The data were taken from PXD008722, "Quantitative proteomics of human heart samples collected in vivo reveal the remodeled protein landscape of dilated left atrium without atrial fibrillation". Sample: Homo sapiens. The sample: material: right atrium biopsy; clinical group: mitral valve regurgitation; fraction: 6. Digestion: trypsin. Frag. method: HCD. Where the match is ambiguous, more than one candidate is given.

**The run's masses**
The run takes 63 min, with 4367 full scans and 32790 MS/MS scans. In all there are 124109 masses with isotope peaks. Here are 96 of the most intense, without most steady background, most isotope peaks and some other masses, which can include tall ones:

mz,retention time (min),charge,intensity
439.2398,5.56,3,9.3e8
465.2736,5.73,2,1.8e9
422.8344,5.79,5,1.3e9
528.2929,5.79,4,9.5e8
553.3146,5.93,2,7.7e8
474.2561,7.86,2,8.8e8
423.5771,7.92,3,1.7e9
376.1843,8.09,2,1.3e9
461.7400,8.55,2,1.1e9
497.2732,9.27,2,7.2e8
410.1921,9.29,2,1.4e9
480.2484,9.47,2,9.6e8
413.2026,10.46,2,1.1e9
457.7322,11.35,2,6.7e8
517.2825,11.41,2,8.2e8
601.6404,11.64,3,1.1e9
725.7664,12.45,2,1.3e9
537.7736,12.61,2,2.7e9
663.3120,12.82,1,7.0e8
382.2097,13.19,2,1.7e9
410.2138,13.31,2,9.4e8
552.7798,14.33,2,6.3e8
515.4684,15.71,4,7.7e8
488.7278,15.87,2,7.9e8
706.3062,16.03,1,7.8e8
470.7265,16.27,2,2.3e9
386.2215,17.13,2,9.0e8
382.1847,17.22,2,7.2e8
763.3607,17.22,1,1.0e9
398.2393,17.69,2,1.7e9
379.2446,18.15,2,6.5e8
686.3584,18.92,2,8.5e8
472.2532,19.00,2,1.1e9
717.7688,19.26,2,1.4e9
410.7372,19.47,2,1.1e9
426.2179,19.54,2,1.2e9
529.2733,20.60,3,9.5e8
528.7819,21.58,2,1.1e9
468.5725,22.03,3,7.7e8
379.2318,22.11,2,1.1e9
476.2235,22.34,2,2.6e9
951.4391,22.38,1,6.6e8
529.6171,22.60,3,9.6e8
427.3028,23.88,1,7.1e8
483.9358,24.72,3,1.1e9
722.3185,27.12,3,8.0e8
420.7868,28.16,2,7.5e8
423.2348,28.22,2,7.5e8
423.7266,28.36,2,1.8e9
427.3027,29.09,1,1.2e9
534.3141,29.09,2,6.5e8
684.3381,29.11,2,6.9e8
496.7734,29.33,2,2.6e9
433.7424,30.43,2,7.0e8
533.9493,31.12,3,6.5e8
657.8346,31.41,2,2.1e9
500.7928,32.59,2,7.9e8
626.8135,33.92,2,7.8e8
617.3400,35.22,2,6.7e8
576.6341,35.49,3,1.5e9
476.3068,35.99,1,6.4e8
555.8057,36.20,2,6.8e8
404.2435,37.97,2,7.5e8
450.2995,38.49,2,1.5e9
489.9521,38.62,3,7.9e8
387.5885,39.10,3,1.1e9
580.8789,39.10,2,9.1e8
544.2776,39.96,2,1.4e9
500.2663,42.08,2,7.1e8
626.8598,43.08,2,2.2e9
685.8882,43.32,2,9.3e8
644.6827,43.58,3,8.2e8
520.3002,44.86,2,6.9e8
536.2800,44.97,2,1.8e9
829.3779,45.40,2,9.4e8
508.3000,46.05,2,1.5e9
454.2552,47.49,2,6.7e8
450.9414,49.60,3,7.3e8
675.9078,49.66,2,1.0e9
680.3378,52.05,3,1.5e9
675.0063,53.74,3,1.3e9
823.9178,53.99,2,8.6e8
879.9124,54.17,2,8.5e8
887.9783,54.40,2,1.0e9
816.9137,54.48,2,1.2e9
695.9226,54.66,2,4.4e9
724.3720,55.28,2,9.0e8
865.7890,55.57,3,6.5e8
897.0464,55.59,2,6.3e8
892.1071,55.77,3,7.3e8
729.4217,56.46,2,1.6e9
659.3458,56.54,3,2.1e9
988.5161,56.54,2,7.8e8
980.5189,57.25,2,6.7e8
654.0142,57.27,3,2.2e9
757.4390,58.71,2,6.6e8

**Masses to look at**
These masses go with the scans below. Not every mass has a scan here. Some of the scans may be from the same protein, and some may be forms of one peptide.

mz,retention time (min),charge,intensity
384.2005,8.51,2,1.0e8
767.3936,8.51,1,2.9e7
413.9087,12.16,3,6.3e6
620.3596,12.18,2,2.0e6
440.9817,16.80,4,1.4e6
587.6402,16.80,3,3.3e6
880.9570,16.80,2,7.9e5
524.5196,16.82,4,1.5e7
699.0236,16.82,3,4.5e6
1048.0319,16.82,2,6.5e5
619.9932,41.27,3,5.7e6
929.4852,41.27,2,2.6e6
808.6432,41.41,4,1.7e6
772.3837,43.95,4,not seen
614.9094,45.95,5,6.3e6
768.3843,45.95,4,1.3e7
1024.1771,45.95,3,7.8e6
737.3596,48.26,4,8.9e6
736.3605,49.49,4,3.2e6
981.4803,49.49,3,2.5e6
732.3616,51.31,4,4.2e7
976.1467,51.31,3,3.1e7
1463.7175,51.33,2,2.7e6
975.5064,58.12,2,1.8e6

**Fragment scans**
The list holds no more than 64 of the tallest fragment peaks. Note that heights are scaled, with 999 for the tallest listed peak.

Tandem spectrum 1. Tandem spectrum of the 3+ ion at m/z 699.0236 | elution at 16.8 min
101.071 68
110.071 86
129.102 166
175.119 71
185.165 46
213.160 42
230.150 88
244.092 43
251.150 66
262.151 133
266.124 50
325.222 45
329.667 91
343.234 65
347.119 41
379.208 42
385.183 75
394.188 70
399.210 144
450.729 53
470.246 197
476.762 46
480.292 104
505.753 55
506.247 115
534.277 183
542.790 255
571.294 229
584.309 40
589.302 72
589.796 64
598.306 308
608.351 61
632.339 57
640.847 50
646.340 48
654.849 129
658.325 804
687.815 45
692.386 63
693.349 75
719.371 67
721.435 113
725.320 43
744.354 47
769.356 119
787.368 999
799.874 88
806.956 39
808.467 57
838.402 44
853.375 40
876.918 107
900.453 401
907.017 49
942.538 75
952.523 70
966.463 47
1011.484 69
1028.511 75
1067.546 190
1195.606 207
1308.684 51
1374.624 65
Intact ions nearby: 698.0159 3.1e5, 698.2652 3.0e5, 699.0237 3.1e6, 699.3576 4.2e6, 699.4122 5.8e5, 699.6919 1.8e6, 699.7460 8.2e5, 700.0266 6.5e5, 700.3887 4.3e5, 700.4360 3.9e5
Peak assignments: 175.12 = y1 +R, 262.15 = y2 +S, 399.21 = y3 +H, 470.25 = y4 +A, 571.29 = y5 +T, 658.33 = y6 +S, 329.67 = y6^2+, 787.37 = y7 +E, 394.19 = y7^2+, 900.45 = y8 +L, 450.73 = y8^2+, 1028.51 = y9 +Q, 1374.62 = y13, 687.82 = y13^2+, 744.35 = y14^2+ +L, 876.92 = y16^2+ +HQ, 230.15 = b2 +TK, 343.23 = b3 +L, 480.29 = b4 +H, 608.35 = b5 +Q, 721.44 = b6 +L, 808.47 = b7 +S, 952.52 = b9 +GS, 476.76 = b9^2+, 1067.55 = b10 +D, 534.28 = b10^2+, 1195.61 = b11 +Q, 598.31 = b11^2+, 1308.68 = b12 +L, 654.85 = b12^2+, 719.37 = b13^2+ +E, 769.36 = y7-H2O, 385.18 = y7-H2O^2+, 1011.48 = y9-NH3, 505.75 = y9-H2O^2+, 506.25 = y9-NH3^2+, 799.87 = y15-NH3^2+, 325.22 = b3-H2O, 589.30 = b11-H2O^2+, 589.80 = b11-NH3^2+, 646.34 = b12-NH3^2+, 693.35 = parent-NH3^3+, 244.09 = internal DQ, 251.15 = internal LH, 266.12 = internal HQ, 347.12 = internal SGSD, 379.21 = internal LHQ, 101.07 = imm(Q), 110.07 = imm(H)
Best match: TKLHQLSGSDQLESTAHSR - near certain

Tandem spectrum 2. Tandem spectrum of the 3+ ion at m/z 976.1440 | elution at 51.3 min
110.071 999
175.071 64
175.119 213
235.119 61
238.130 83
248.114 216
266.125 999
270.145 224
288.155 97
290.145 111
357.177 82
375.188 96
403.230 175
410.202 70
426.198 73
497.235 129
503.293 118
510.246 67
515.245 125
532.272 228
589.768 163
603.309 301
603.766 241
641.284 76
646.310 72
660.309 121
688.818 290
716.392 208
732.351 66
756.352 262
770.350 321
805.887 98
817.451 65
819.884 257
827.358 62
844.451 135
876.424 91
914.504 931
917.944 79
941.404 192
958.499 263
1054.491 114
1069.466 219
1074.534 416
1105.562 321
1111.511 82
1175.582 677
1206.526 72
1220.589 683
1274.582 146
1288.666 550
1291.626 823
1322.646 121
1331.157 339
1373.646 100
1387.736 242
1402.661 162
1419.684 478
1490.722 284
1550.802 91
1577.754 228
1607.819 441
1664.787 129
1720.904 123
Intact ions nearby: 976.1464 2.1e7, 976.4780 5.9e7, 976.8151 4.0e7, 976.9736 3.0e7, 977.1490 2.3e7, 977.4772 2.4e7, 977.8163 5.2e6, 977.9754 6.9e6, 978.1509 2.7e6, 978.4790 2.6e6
Peak assignments: 175.12 = y1 +R, 503.29 = y5, 817.45 = y8 +SNL, 914.50 = y9 +P, 1074.53 = y10 +C[+57.0215], 1175.58 = y11 +T, 1288.67 = y12 +L, 1387.74 = y13 +V, 1550.80 = y14 +Y, 1607.82 = y15 +G, 1720.90 = y16 +L, 1331.16 = y23^2+, 266.13 = b3 +AGH, 510.25 = b5 +PF, 641.28 = b6 +M, 827.36 = b7 +W, 941.40 = b8 +N, 1069.47 = b9 +Q, 1206.53 = b10 +H, 603.77 = b10^2+, 660.31 = b11^2+ +L, 688.82 = b12^2+ +G, 770.35 = b13^2+ +Y, 819.88 = b14^2+ +V, 876.42 = b15^2+ +L, 1322.65 = y23-NH3^2+, 1419.68 = y25-NH3^2+, 248.11 = b3-H2O, 917.94 = b16-H2O^2+, 238.13 = a3, 235.12 = internal HP, 110.07 = imm(H)
Best match: AGHPFMWNQHLGYVLTC[+57.0215]PSNLGTGLR - near certain

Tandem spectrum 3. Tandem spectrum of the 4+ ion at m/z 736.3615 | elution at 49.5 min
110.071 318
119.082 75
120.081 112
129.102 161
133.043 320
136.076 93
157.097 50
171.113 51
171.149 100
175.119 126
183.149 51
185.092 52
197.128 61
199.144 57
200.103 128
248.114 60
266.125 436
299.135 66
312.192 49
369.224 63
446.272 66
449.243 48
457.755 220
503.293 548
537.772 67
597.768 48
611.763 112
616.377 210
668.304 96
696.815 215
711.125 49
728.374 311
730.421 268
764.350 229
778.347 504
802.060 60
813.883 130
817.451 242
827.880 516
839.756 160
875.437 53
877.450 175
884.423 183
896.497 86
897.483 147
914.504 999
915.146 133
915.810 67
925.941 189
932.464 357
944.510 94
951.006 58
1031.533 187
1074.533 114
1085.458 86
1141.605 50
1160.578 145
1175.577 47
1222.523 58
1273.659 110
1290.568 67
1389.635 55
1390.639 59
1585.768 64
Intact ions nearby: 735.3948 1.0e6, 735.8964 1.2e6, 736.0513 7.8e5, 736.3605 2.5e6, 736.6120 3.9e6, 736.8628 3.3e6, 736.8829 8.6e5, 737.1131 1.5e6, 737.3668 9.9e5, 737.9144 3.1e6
Compared with scan 2, this peptide measures about 16.01 Da heavier. The peaks in common include scan 2's b3, y1, y5, y8, y9, y10 and y11. Shifted by that mass, divided by the ion's charge: scan 2's b9 to 1085.46, b10 to 1222.52, b10^2+ to 611.76, b11^2+ to 668.30, b12^2+ to 696.82.
Peak assignments: 175.12 = y1 +R, 446.27 = y4 +TGL, 503.29 = y5 +G, 616.38 = y6 +L, 730.42 = y7 +N, 817.45 = y8 +S, 914.50 = y9 +P, 457.76 = y9^2+, 1074.53 = y10 +C[+57.0215], 537.77 = y10^2+, 1175.58 = y11 +T, 266.13 = b3 +AGH, 1085.46 = b9, 1222.52 = b10 +H, 611.76 = b10^2+, 668.30 = b11^2+ +L, 696.82 = b12^2+ +G, 778.35 = b13^2+ +Y, 827.88 = b14^2+ +V, 884.42 = b15^2+ +L, 896.50 = y9-H2O, 897.48 = y9-NH3, 449.24 = y9-NH3^2+, 248.11 = b3-H2O, 925.94 = b16-H2O^2+, 157.10 = internal PS-CO, 171.11 = internal LG, 185.09 = internal PS, 299.14 = internal PSN, 110.07 = imm(H), 120.08 = imm(F), 133.04 = imm(C(cam)), 136.08 = imm(Y)
Best match: AGHPFM[+15.9949]WNQHLGYVLTC[+57.0215]PSNLGTGLR - near certain

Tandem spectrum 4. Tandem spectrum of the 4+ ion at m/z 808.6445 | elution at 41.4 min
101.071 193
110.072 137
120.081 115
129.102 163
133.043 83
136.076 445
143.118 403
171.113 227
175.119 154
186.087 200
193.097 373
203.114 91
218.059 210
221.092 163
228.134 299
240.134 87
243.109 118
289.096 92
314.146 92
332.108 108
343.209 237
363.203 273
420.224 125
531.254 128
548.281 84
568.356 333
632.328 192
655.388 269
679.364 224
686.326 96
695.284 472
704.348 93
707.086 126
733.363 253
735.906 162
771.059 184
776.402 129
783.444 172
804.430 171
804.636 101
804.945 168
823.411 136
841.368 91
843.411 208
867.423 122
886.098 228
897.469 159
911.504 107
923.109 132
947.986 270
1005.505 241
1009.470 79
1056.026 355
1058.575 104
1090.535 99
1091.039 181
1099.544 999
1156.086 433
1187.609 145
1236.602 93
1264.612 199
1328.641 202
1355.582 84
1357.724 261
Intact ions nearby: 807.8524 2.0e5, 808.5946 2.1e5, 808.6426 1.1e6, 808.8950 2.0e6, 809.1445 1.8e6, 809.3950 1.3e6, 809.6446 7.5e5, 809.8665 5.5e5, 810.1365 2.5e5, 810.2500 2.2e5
Peak assignments: 175.12 = y1 +R, 343.21 = y3 +PA, 568.36 = y5 +PK, 655.39 = y6 +S, 783.44 = y7 +Q, 911.50 = y8 +Q, 1058.58 = y9 +F, 1187.61 = y10 +Q[+0.9840], 1357.72 = y12 +GL, 679.36 = y12^2+, 735.91 = y13^2+ +L, 804.43 = y14^2+ +H, 897.47 = y16^2+ +GE, 947.99 = y17^2+ +T, 632.33 = y17^3+, 1005.51 = y18^2+ +D, 1056.03 = y19^2+ +T, 1099.54 = y20^2+ +S, 733.36 = y20^3+, 1156.09 = y21^2+ +L, 771.06 = y21^3+, 1264.61 = y23^2+ +GC[+57.0215], 843.41 = y23^3+, 1328.64 = y25^2+ +GA, 886.10 = y25^3+, 171.11 = b2 +GI, 228.13 = b3 +G, 1090.54 = y20-H2O^2+, 1091.04 = y20-NH3^2+, 686.33 = b8-H2O, 143.12 = a2, 186.09 = internal GQ, 193.10 = internal GY-CO, 218.06 = internal GC[+57.0215], 221.09 = internal GY, 243.11 = internal GQG, 289.10 = internal AGC[+57.0215], 314.15 = internal GQGA, 101.07 = imm(Q), 110.07 = imm(H), 120.08 = imm(F), 133.04 = imm(C(cam)), 136.08 = imm(Y)
Best match: GIGYGQGAGC[+57.0215]LSTDTGEHLGLQ[+0.9840]FQQSPKPAR - near certain

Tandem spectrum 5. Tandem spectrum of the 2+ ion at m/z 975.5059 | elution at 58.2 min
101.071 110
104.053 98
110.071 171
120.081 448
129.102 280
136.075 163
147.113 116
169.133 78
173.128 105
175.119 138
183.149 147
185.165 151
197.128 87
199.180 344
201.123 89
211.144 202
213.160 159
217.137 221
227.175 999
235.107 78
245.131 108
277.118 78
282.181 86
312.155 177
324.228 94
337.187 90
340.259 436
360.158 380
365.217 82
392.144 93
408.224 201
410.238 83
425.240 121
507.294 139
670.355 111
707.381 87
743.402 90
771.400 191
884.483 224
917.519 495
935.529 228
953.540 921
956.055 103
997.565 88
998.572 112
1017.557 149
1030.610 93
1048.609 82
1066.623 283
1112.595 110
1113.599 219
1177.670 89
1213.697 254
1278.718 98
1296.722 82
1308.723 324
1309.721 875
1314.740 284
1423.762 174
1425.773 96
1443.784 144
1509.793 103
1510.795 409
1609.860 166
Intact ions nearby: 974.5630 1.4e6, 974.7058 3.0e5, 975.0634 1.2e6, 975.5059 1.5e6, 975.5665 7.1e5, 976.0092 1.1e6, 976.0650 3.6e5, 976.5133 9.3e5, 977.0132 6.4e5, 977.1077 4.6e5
Peak assignments: nothing assigned
Best match: unidentified

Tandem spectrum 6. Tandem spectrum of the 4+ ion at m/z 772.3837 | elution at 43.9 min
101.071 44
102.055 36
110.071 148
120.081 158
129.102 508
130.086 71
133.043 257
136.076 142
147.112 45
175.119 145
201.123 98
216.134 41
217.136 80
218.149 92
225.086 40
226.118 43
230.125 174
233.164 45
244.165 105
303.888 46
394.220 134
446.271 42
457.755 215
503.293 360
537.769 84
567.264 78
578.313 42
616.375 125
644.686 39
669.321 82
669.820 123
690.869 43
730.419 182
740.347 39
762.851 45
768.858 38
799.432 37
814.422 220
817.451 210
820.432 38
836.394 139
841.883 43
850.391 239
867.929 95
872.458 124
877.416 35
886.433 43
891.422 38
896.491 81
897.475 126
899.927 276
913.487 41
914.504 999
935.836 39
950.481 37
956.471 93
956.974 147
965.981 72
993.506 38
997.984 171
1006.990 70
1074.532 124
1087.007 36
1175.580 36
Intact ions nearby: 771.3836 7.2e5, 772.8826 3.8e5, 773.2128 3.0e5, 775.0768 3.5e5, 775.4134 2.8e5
Against scan 3, this peptide measures about 144.09 Da heavier. The peaks in common include that scan's y6, y7, y8, y9, y9^2+, y10, y10^2+ and y11. Shifted by that mass, divided by the ion's charge: that scan's b11^2+ to 740.35 (b12^2+ here), b12^2+ to 768.86 (b13^2+ here), b13^2+ to 850.39 (b14^2+ here), b14^2+ to 899.93 (b15^2+ here), b15^2+ to 956.47 (b16^2+ here).
Peak assignments: 175.12 = y1 +R, 446.27 = y4 +TGL, 503.29 = y5 +G, 616.38 = y6 +L, 730.42 = y7 +N, 817.45 = y8 +S, 914.50 = y9 +P, 457.76 = y9^2+, 1074.53 = y10 +C[+57.0215], 537.77 = y10^2+, 1175.58 = y11 +T, 993.51 = y18^2+, 394.22 = b4, 740.35 = b12^2+, 768.86 = b13^2+ +G, 850.39 = b14^2+ +Y, 567.26 = b14^3+, 899.93 = b15^2+ +V, 956.47 = b16^2+ +L, 1006.99 = b17^2+ +T, 1087.01 = b18^2+ +C[+57.0215], 799.43 = y8-H2O, 896.49 = y9-H2O, 897.48 = y9-NH3, 120.08 = b3-H2O^2+, 841.88 = b14-NH3^2+, 997.98 = b17-H2O^2+, 101.07 = imm(Q), 110.07 = imm(H), 133.04 = imm(C(cam)), 136.08 = imm(Y), 956.97 = b16^2+ iso1
Best match: KAGHPFM[+15.9949]W[+15.9949]NQHLGYVLTC[+57.0215]PSNLGTGLR - toss-up; alternatively KAGHP[+15.9949]FM[+15.9949]WNQHLGYVLTC[+57.0215]PSNLGTGLR - long shot
The site of the modification is ambiguous.

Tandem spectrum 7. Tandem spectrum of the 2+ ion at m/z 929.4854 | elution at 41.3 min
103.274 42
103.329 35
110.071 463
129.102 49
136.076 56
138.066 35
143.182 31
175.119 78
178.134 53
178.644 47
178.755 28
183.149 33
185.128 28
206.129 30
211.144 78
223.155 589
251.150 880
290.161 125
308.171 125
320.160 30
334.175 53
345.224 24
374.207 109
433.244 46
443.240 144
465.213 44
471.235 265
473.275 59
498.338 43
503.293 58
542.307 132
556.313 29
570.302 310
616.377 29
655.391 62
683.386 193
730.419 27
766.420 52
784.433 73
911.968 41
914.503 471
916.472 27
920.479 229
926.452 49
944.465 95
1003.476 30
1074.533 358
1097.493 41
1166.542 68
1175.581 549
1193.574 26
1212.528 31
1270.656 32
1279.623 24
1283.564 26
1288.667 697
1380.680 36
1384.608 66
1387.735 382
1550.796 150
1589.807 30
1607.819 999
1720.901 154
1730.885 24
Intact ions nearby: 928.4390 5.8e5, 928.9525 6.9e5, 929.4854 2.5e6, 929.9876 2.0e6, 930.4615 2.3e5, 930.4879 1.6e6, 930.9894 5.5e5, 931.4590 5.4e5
Compared with scan 2, the neutral mass is about 1068.45 Da lighter. Recurring here: scan 2's y9, y10, y11, y12, y13, y14, y15 and y16.
Peak assignments: 175.12 = y1 +R, 345.22 = y3 +GL, 503.29 = y5 +GT, 616.38 = y6 +L, 730.42 = y7 +N, 914.50 = y9 +PS, 1074.53 = y10 +C[+57.0215], 1175.58 = y11 +T, 1288.67 = y12 +L, 1387.74 = y13 +V, 1550.80 = y14 +Y, 1607.82 = y15 +G, 1720.90 = y16 +L, 251.15 = b2 +HL, 308.17 = b3 +G, 471.24 = b4 +Y, 570.30 = b5 +V, 683.39 = b6 +L, 784.43 = b7 +T, 944.47 = b8 +C[+57.0215], 1270.66 = y12-H2O, 1589.81 = y15-H2O, 290.16 = b3-H2O, 766.42 = b7-H2O, 926.45 = b8-H2O, 223.16 = a2, 443.24 = a4, 542.31 = a5, 655.39 = a6, 916.47 = a8, 920.48 = parent-H2O^2+, 320.16 = internal GYV, 334.18 = internal LGY, 433.24 = internal LGYV, 110.07 = imm(H), 136.08 = imm(Y)
Best match: HLGYVLTC[+57.0215]PSNLGTGLR - near certain

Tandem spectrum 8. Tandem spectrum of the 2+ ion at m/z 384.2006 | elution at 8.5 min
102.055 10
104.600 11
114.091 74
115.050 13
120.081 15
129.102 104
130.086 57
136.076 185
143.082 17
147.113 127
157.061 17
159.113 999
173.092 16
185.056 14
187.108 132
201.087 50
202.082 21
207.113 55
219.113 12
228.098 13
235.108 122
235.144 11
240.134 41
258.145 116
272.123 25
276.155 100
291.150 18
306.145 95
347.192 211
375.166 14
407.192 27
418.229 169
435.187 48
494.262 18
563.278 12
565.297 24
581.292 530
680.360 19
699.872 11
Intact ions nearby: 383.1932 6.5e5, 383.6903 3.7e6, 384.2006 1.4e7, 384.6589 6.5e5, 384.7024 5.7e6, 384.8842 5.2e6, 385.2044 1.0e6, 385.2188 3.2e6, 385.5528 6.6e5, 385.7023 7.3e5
Peak assignments: 147.11 = y1 +K, 276.16 = y2 +E, 347.19 = y3 +A, 418.23 = y4 +A, 581.29 = y5 +Y, 291.15 = y5^2+, 680.36 = y6 +V, 187.11 = b2 +SV, 129.10 = y1-H2O, 130.09 = y1-NH3, 258.15 = y2-H2O, 563.28 = y5-H2O, 159.11 = a2, 143.08 = internal AA, 173.09 = internal AE-CO, 201.09 = internal AE, 207.11 = internal YA-CO, 235.11 = internal YA, 272.12 = internal AAE, 306.15 = internal YAA, 435.19 = internal YAAE, 102.06 = imm(E), 136.08 = imm(Y)
Best match: SVYAAEK - near certain

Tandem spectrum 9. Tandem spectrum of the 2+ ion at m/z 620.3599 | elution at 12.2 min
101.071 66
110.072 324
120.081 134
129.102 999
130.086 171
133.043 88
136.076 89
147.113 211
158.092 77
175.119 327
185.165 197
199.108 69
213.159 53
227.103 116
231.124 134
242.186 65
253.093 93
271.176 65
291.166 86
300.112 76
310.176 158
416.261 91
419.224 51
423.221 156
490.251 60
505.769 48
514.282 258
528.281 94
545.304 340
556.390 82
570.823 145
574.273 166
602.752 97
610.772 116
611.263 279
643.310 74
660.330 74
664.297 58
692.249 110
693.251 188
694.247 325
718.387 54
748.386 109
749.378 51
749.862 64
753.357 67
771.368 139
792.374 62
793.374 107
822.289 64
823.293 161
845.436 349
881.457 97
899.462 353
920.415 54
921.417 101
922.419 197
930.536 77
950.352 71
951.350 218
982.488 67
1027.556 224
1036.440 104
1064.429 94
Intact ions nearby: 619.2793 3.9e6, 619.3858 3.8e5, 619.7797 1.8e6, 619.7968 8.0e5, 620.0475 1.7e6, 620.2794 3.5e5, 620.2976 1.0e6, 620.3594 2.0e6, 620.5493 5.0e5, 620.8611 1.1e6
Peak assignments: 147.11 = y1 +K, 310.18 = y2 +Y, 528.28 = y4 +AF, 643.31 = y5 +D, 771.37 = y6 +Q, 899.46 = y7 +K, 1027.56 = y8 +K, 514.28 = y8^2+, 570.82 = y9^2+ +L, 213.16 = b2 +VL, 930.54 = b8, 129.10 = y1-H2O, 130.09 = y1-NH3, 753.36 = y6-H2O, 881.46 = y7-H2O, 505.77 = y8-NH3^2+, 185.17 = a2, 101.07 = imm(Q), 120.08 = imm(F), 136.08 = imm(Y)
Best match: VLKKQDAFYK - near certain
Further peaks fit a co-eluting peptide: C[+57.0215]REMDEQIR (2+), giving 175.12 = y1, 416.26 = y3, 545.30 = y4, 660.33 = y5, 692.25 = b5, 920.42 = y7

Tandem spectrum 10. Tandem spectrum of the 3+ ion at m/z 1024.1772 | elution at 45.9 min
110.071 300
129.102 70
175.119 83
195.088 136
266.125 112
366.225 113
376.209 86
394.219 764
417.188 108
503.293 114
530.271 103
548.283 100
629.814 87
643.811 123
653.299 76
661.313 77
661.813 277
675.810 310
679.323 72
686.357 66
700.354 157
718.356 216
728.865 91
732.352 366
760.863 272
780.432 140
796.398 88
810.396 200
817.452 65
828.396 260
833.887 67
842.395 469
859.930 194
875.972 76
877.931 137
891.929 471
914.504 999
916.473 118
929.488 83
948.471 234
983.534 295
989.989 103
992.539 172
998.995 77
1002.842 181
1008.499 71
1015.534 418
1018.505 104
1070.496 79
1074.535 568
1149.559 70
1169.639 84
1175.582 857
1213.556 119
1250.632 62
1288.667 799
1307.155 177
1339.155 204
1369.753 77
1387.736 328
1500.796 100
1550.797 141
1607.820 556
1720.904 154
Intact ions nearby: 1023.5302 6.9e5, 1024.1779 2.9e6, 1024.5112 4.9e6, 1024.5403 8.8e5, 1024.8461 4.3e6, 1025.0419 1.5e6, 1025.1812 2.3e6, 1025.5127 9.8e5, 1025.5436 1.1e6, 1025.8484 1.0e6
Compared with scan 3, this peptide measures about 128.09 Da heavier. Shared peaks include that scan's y1, y5, y8, y9, y10 and y11. Moved by the same mass, divided by the ion's charge: scan 3's b3 to 394.22 (b4 here), b9 to 1213.56 (b10 here), b10^2+ to 675.81 (b11^2+ here), b11^2+ to 732.35 (b12^2+ here), b12^2+ to 760.86 (b13^2+ here).
Peak assignments: 175.12 = y1 +R, 503.29 = y5, 817.45 = y8 +SNL, 914.50 = y9 +P, 1074.54 = y10 +C[+57.0215], 1175.58 = y11 +T, 1288.67 = y12 +L, 1387.74 = y13 +V, 1550.80 = y14 +Y, 1607.82 = y15 +G, 1720.90 = y16 +L, 929.49 = y17^2+ +H, 1339.16 = y23^2+, 394.22 = b4, 1213.56 = b10, 675.81 = b11^2+ +H, 732.35 = b12^2+ +L, 760.86 = b13^2+ +G, 842.40 = b14^2+ +Y, 891.93 = b15^2+ +V, 948.47 = b16^2+ +L, 999.00 = b17^2+ +T, 1307.16 = y23-CH4SO^2+, 376.21 = b4-H2O, 1149.56 = b10-CH4SO, 833.89 = b14-NH3^2+, 989.99 = b17-H2O^2+, 1070.50 = b18-NH3^2+, 366.23 = a4, 1002.84 = parent-CH4SO^3+, 1018.51 = parent-NH3^3+, 195.09 = internal GH, 266.13 = internal QH, 110.07 = imm(H)
Best match: KAGHPFM[+15.9949]WNQHLGYVLTC[+57.0215]PSNLGTGLR - near certain

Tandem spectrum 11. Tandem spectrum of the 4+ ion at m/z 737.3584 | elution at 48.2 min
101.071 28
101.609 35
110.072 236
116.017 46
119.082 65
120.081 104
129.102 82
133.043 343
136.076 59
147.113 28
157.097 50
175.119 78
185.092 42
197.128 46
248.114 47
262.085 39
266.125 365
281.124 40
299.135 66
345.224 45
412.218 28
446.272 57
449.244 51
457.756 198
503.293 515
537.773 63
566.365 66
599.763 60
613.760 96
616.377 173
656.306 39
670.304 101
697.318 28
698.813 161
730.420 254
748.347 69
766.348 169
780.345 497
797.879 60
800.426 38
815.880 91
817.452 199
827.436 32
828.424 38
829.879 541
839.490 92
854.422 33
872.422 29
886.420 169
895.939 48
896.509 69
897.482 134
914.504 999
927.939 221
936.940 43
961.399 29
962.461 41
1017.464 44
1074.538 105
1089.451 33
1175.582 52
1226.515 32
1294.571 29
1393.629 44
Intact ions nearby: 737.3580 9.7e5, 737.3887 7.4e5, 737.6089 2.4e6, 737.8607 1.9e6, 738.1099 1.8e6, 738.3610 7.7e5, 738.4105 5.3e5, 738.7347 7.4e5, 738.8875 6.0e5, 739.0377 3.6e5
Against scan 3, this peptide measures about 3.99 Da heavier. Recurring here: that scan's y6, y7, y8, y9, y9^2+, y10, y10^2+ and y11. Moved by the same mass, divided by the ion's charge: scan 3's b9 to 1089.45, b10 to 1226.52, b10^2+ to 613.76, b11^2+ to 670.30, b12^2+ to 698.81.
Peak assignments: 175.12 = y1 +R, 345.22 = y3 +GL, 446.27 = y4 +T, 503.29 = y5 +G, 616.38 = y6 +L, 730.42 = y7 +N, 817.45 = y8 +S, 914.50 = y9 +P, 457.76 = y9^2+, 1074.54 = y10 +C[+57.0215], 537.77 = y10^2+, 1175.58 = y11 +T, 266.13 = b3 +AGH, 961.40 = b8, 1089.45 = b9 +Q, 1226.52 = b10 +H, 613.76 = b10^2+, 670.30 = b11^2+ +L, 698.81 = b12^2+ +G, 780.35 = b13^2+ +Y, 829.88 = b14^2+ +V, 886.42 = b15^2+ +L, 936.94 = b16^2+ +T, 800.43 = y8-NH3, 897.48 = y9-NH3, 449.24 = y9-NH3^2+, 248.11 = b3-H2O, 927.94 = b16-H2O^2+, 101.07 = a2, 157.10 = internal PS-CO, 185.09 = internal PS, 262.09 = internal TC[+57.0215], 281.12 = internal PSN-H2O, 299.14 = internal PSN, 412.22 = internal PSNL, 110.07 = imm(H), 120.08 = imm(F), 133.04 = imm(C(cam)), 136.08 = imm(Y)
Best match: AGHPFM[+15.9949]W[+3.9949]NQHLGYVLTC[+57.0215]PSNLGTGLR - likely

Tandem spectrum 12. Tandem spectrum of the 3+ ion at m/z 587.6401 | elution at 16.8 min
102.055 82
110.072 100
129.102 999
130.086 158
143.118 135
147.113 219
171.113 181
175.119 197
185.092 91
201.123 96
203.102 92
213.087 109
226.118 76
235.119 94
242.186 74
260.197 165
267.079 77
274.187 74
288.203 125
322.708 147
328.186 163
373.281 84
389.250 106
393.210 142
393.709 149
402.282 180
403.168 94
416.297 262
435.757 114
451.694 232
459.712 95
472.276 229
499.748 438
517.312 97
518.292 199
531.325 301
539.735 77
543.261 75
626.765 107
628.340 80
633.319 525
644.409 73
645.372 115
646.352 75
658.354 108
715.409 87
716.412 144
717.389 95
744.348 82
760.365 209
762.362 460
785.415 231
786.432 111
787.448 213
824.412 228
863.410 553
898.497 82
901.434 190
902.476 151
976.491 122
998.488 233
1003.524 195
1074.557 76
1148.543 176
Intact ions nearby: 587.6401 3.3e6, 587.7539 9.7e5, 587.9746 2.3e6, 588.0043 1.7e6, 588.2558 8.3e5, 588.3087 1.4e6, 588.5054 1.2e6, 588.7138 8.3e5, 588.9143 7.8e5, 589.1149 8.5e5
Peak assignments: 175.12 = y1 +R, 288.20 = y2 +I, 389.25 = y3 +T, 518.29 = y4 +E, 633.32 = y5 +D, 762.36 = y6 +E, 863.41 = y7 +T, 976.49 = y8 +I, 1148.54 = y10 +GD, 760.37 = y13^2+ +DKQ, 824.41 = y14^2+ +K, 242.19 = b2 +IK, 785.42 = b7, 393.21 = b7^2+, 898.50 = b8 +I, 744.35 = y6-H2O, 102.06 = imm(E)
Best match: IKDKQGDITEDETIR - near certain

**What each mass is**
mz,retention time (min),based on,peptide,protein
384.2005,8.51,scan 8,SVYAAEK,CSRP3 (or a close relative)
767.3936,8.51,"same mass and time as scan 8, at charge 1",SVYAAEK,CSRP3 (or a close relative)
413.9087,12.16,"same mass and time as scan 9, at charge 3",VLKKQDAFYK,CHCHD3
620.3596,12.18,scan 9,VLKKQDAFYK,CHCHD3
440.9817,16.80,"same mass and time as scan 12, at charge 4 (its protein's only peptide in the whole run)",IKDKQGDITEDETIR,VPS36 (rests on one peptide)
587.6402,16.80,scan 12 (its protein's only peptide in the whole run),IKDKQGDITEDETIR,VPS36 (rests on one peptide)
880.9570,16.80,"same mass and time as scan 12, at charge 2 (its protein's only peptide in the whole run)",IKDKQGDITEDETIR,VPS36 (rests on one peptide)
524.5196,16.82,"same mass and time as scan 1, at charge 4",TKLHQLSGSDQLESTAHSR,SPAG9
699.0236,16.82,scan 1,TKLHQLSGSDQLESTAHSR,SPAG9
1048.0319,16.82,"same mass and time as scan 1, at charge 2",TKLHQLSGSDQLESTAHSR,SPAG9
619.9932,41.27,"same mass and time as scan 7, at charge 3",HLGYVLTC[+57.0215]PSNLGTGLR,CKM
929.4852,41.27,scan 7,HLGYVLTC[+57.0215]PSNLGTGLR,CKM
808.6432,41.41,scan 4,GIGYGQGAGC[+57.0215]LSTDTGEHLGLQ[+0.9840]FQQSPKPAR,CSRP3
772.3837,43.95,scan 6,KAGHPFM[+15.9949]W[+15.9949]NQHLGYVLTC[+57.0215]PSNLGTGLR (uncertain),"CKM, if the peptide is right"
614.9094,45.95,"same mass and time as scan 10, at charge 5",KAGHPFM[+15.9949]WNQHLGYVLTC[+57.0215]PSNLGTGLR,CKM
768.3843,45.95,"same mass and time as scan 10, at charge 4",KAGHPFM[+15.9949]WNQHLGYVLTC[+57.0215]PSNLGTGLR,CKM
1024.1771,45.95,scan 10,KAGHPFM[+15.9949]WNQHLGYVLTC[+57.0215]PSNLGTGLR,CKM
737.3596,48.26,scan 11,AGHPFM[+15.9949]W[+3.9949]NQHLGYVLTC[+57.0215]PSNLGTGLR (uncertain),"CKM, if the peptide is right"
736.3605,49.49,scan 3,AGHPFM[+15.9949]WNQHLGYVLTC[+57.0215]PSNLGTGLR,CKM
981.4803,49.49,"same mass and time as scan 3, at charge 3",AGHPFM[+15.9949]WNQHLGYVLTC[+57.0215]PSNLGTGLR,CKM
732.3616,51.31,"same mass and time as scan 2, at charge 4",AGHPFMWNQHLGYVLTC[+57.0215]PSNLGTGLR,CKM
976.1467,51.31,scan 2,AGHPFMWNQHLGYVLTC[+57.0215]PSNLGTGLR,CKM
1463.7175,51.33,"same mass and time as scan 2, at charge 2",AGHPFMWNQHLGYVLTC[+57.0215]PSNLGTGLR,CKM
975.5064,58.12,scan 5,not assigned,-

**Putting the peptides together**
- Scans 2, 3, 7 and 10: 3 peptides of Creatine kinase M-type (CKM, P06732). These scans cover residues 266-292 of its 381 residues. Scans 6 and 11 may belong here too.
- Scans 4 and 8: 2 peptides of Cysteine and glycine-rich protein 3 (CSRP3, P50461). These scans cover residues 70-100 and 126-132 of its 194 residues. 1 of the peptides could also come from a close relative.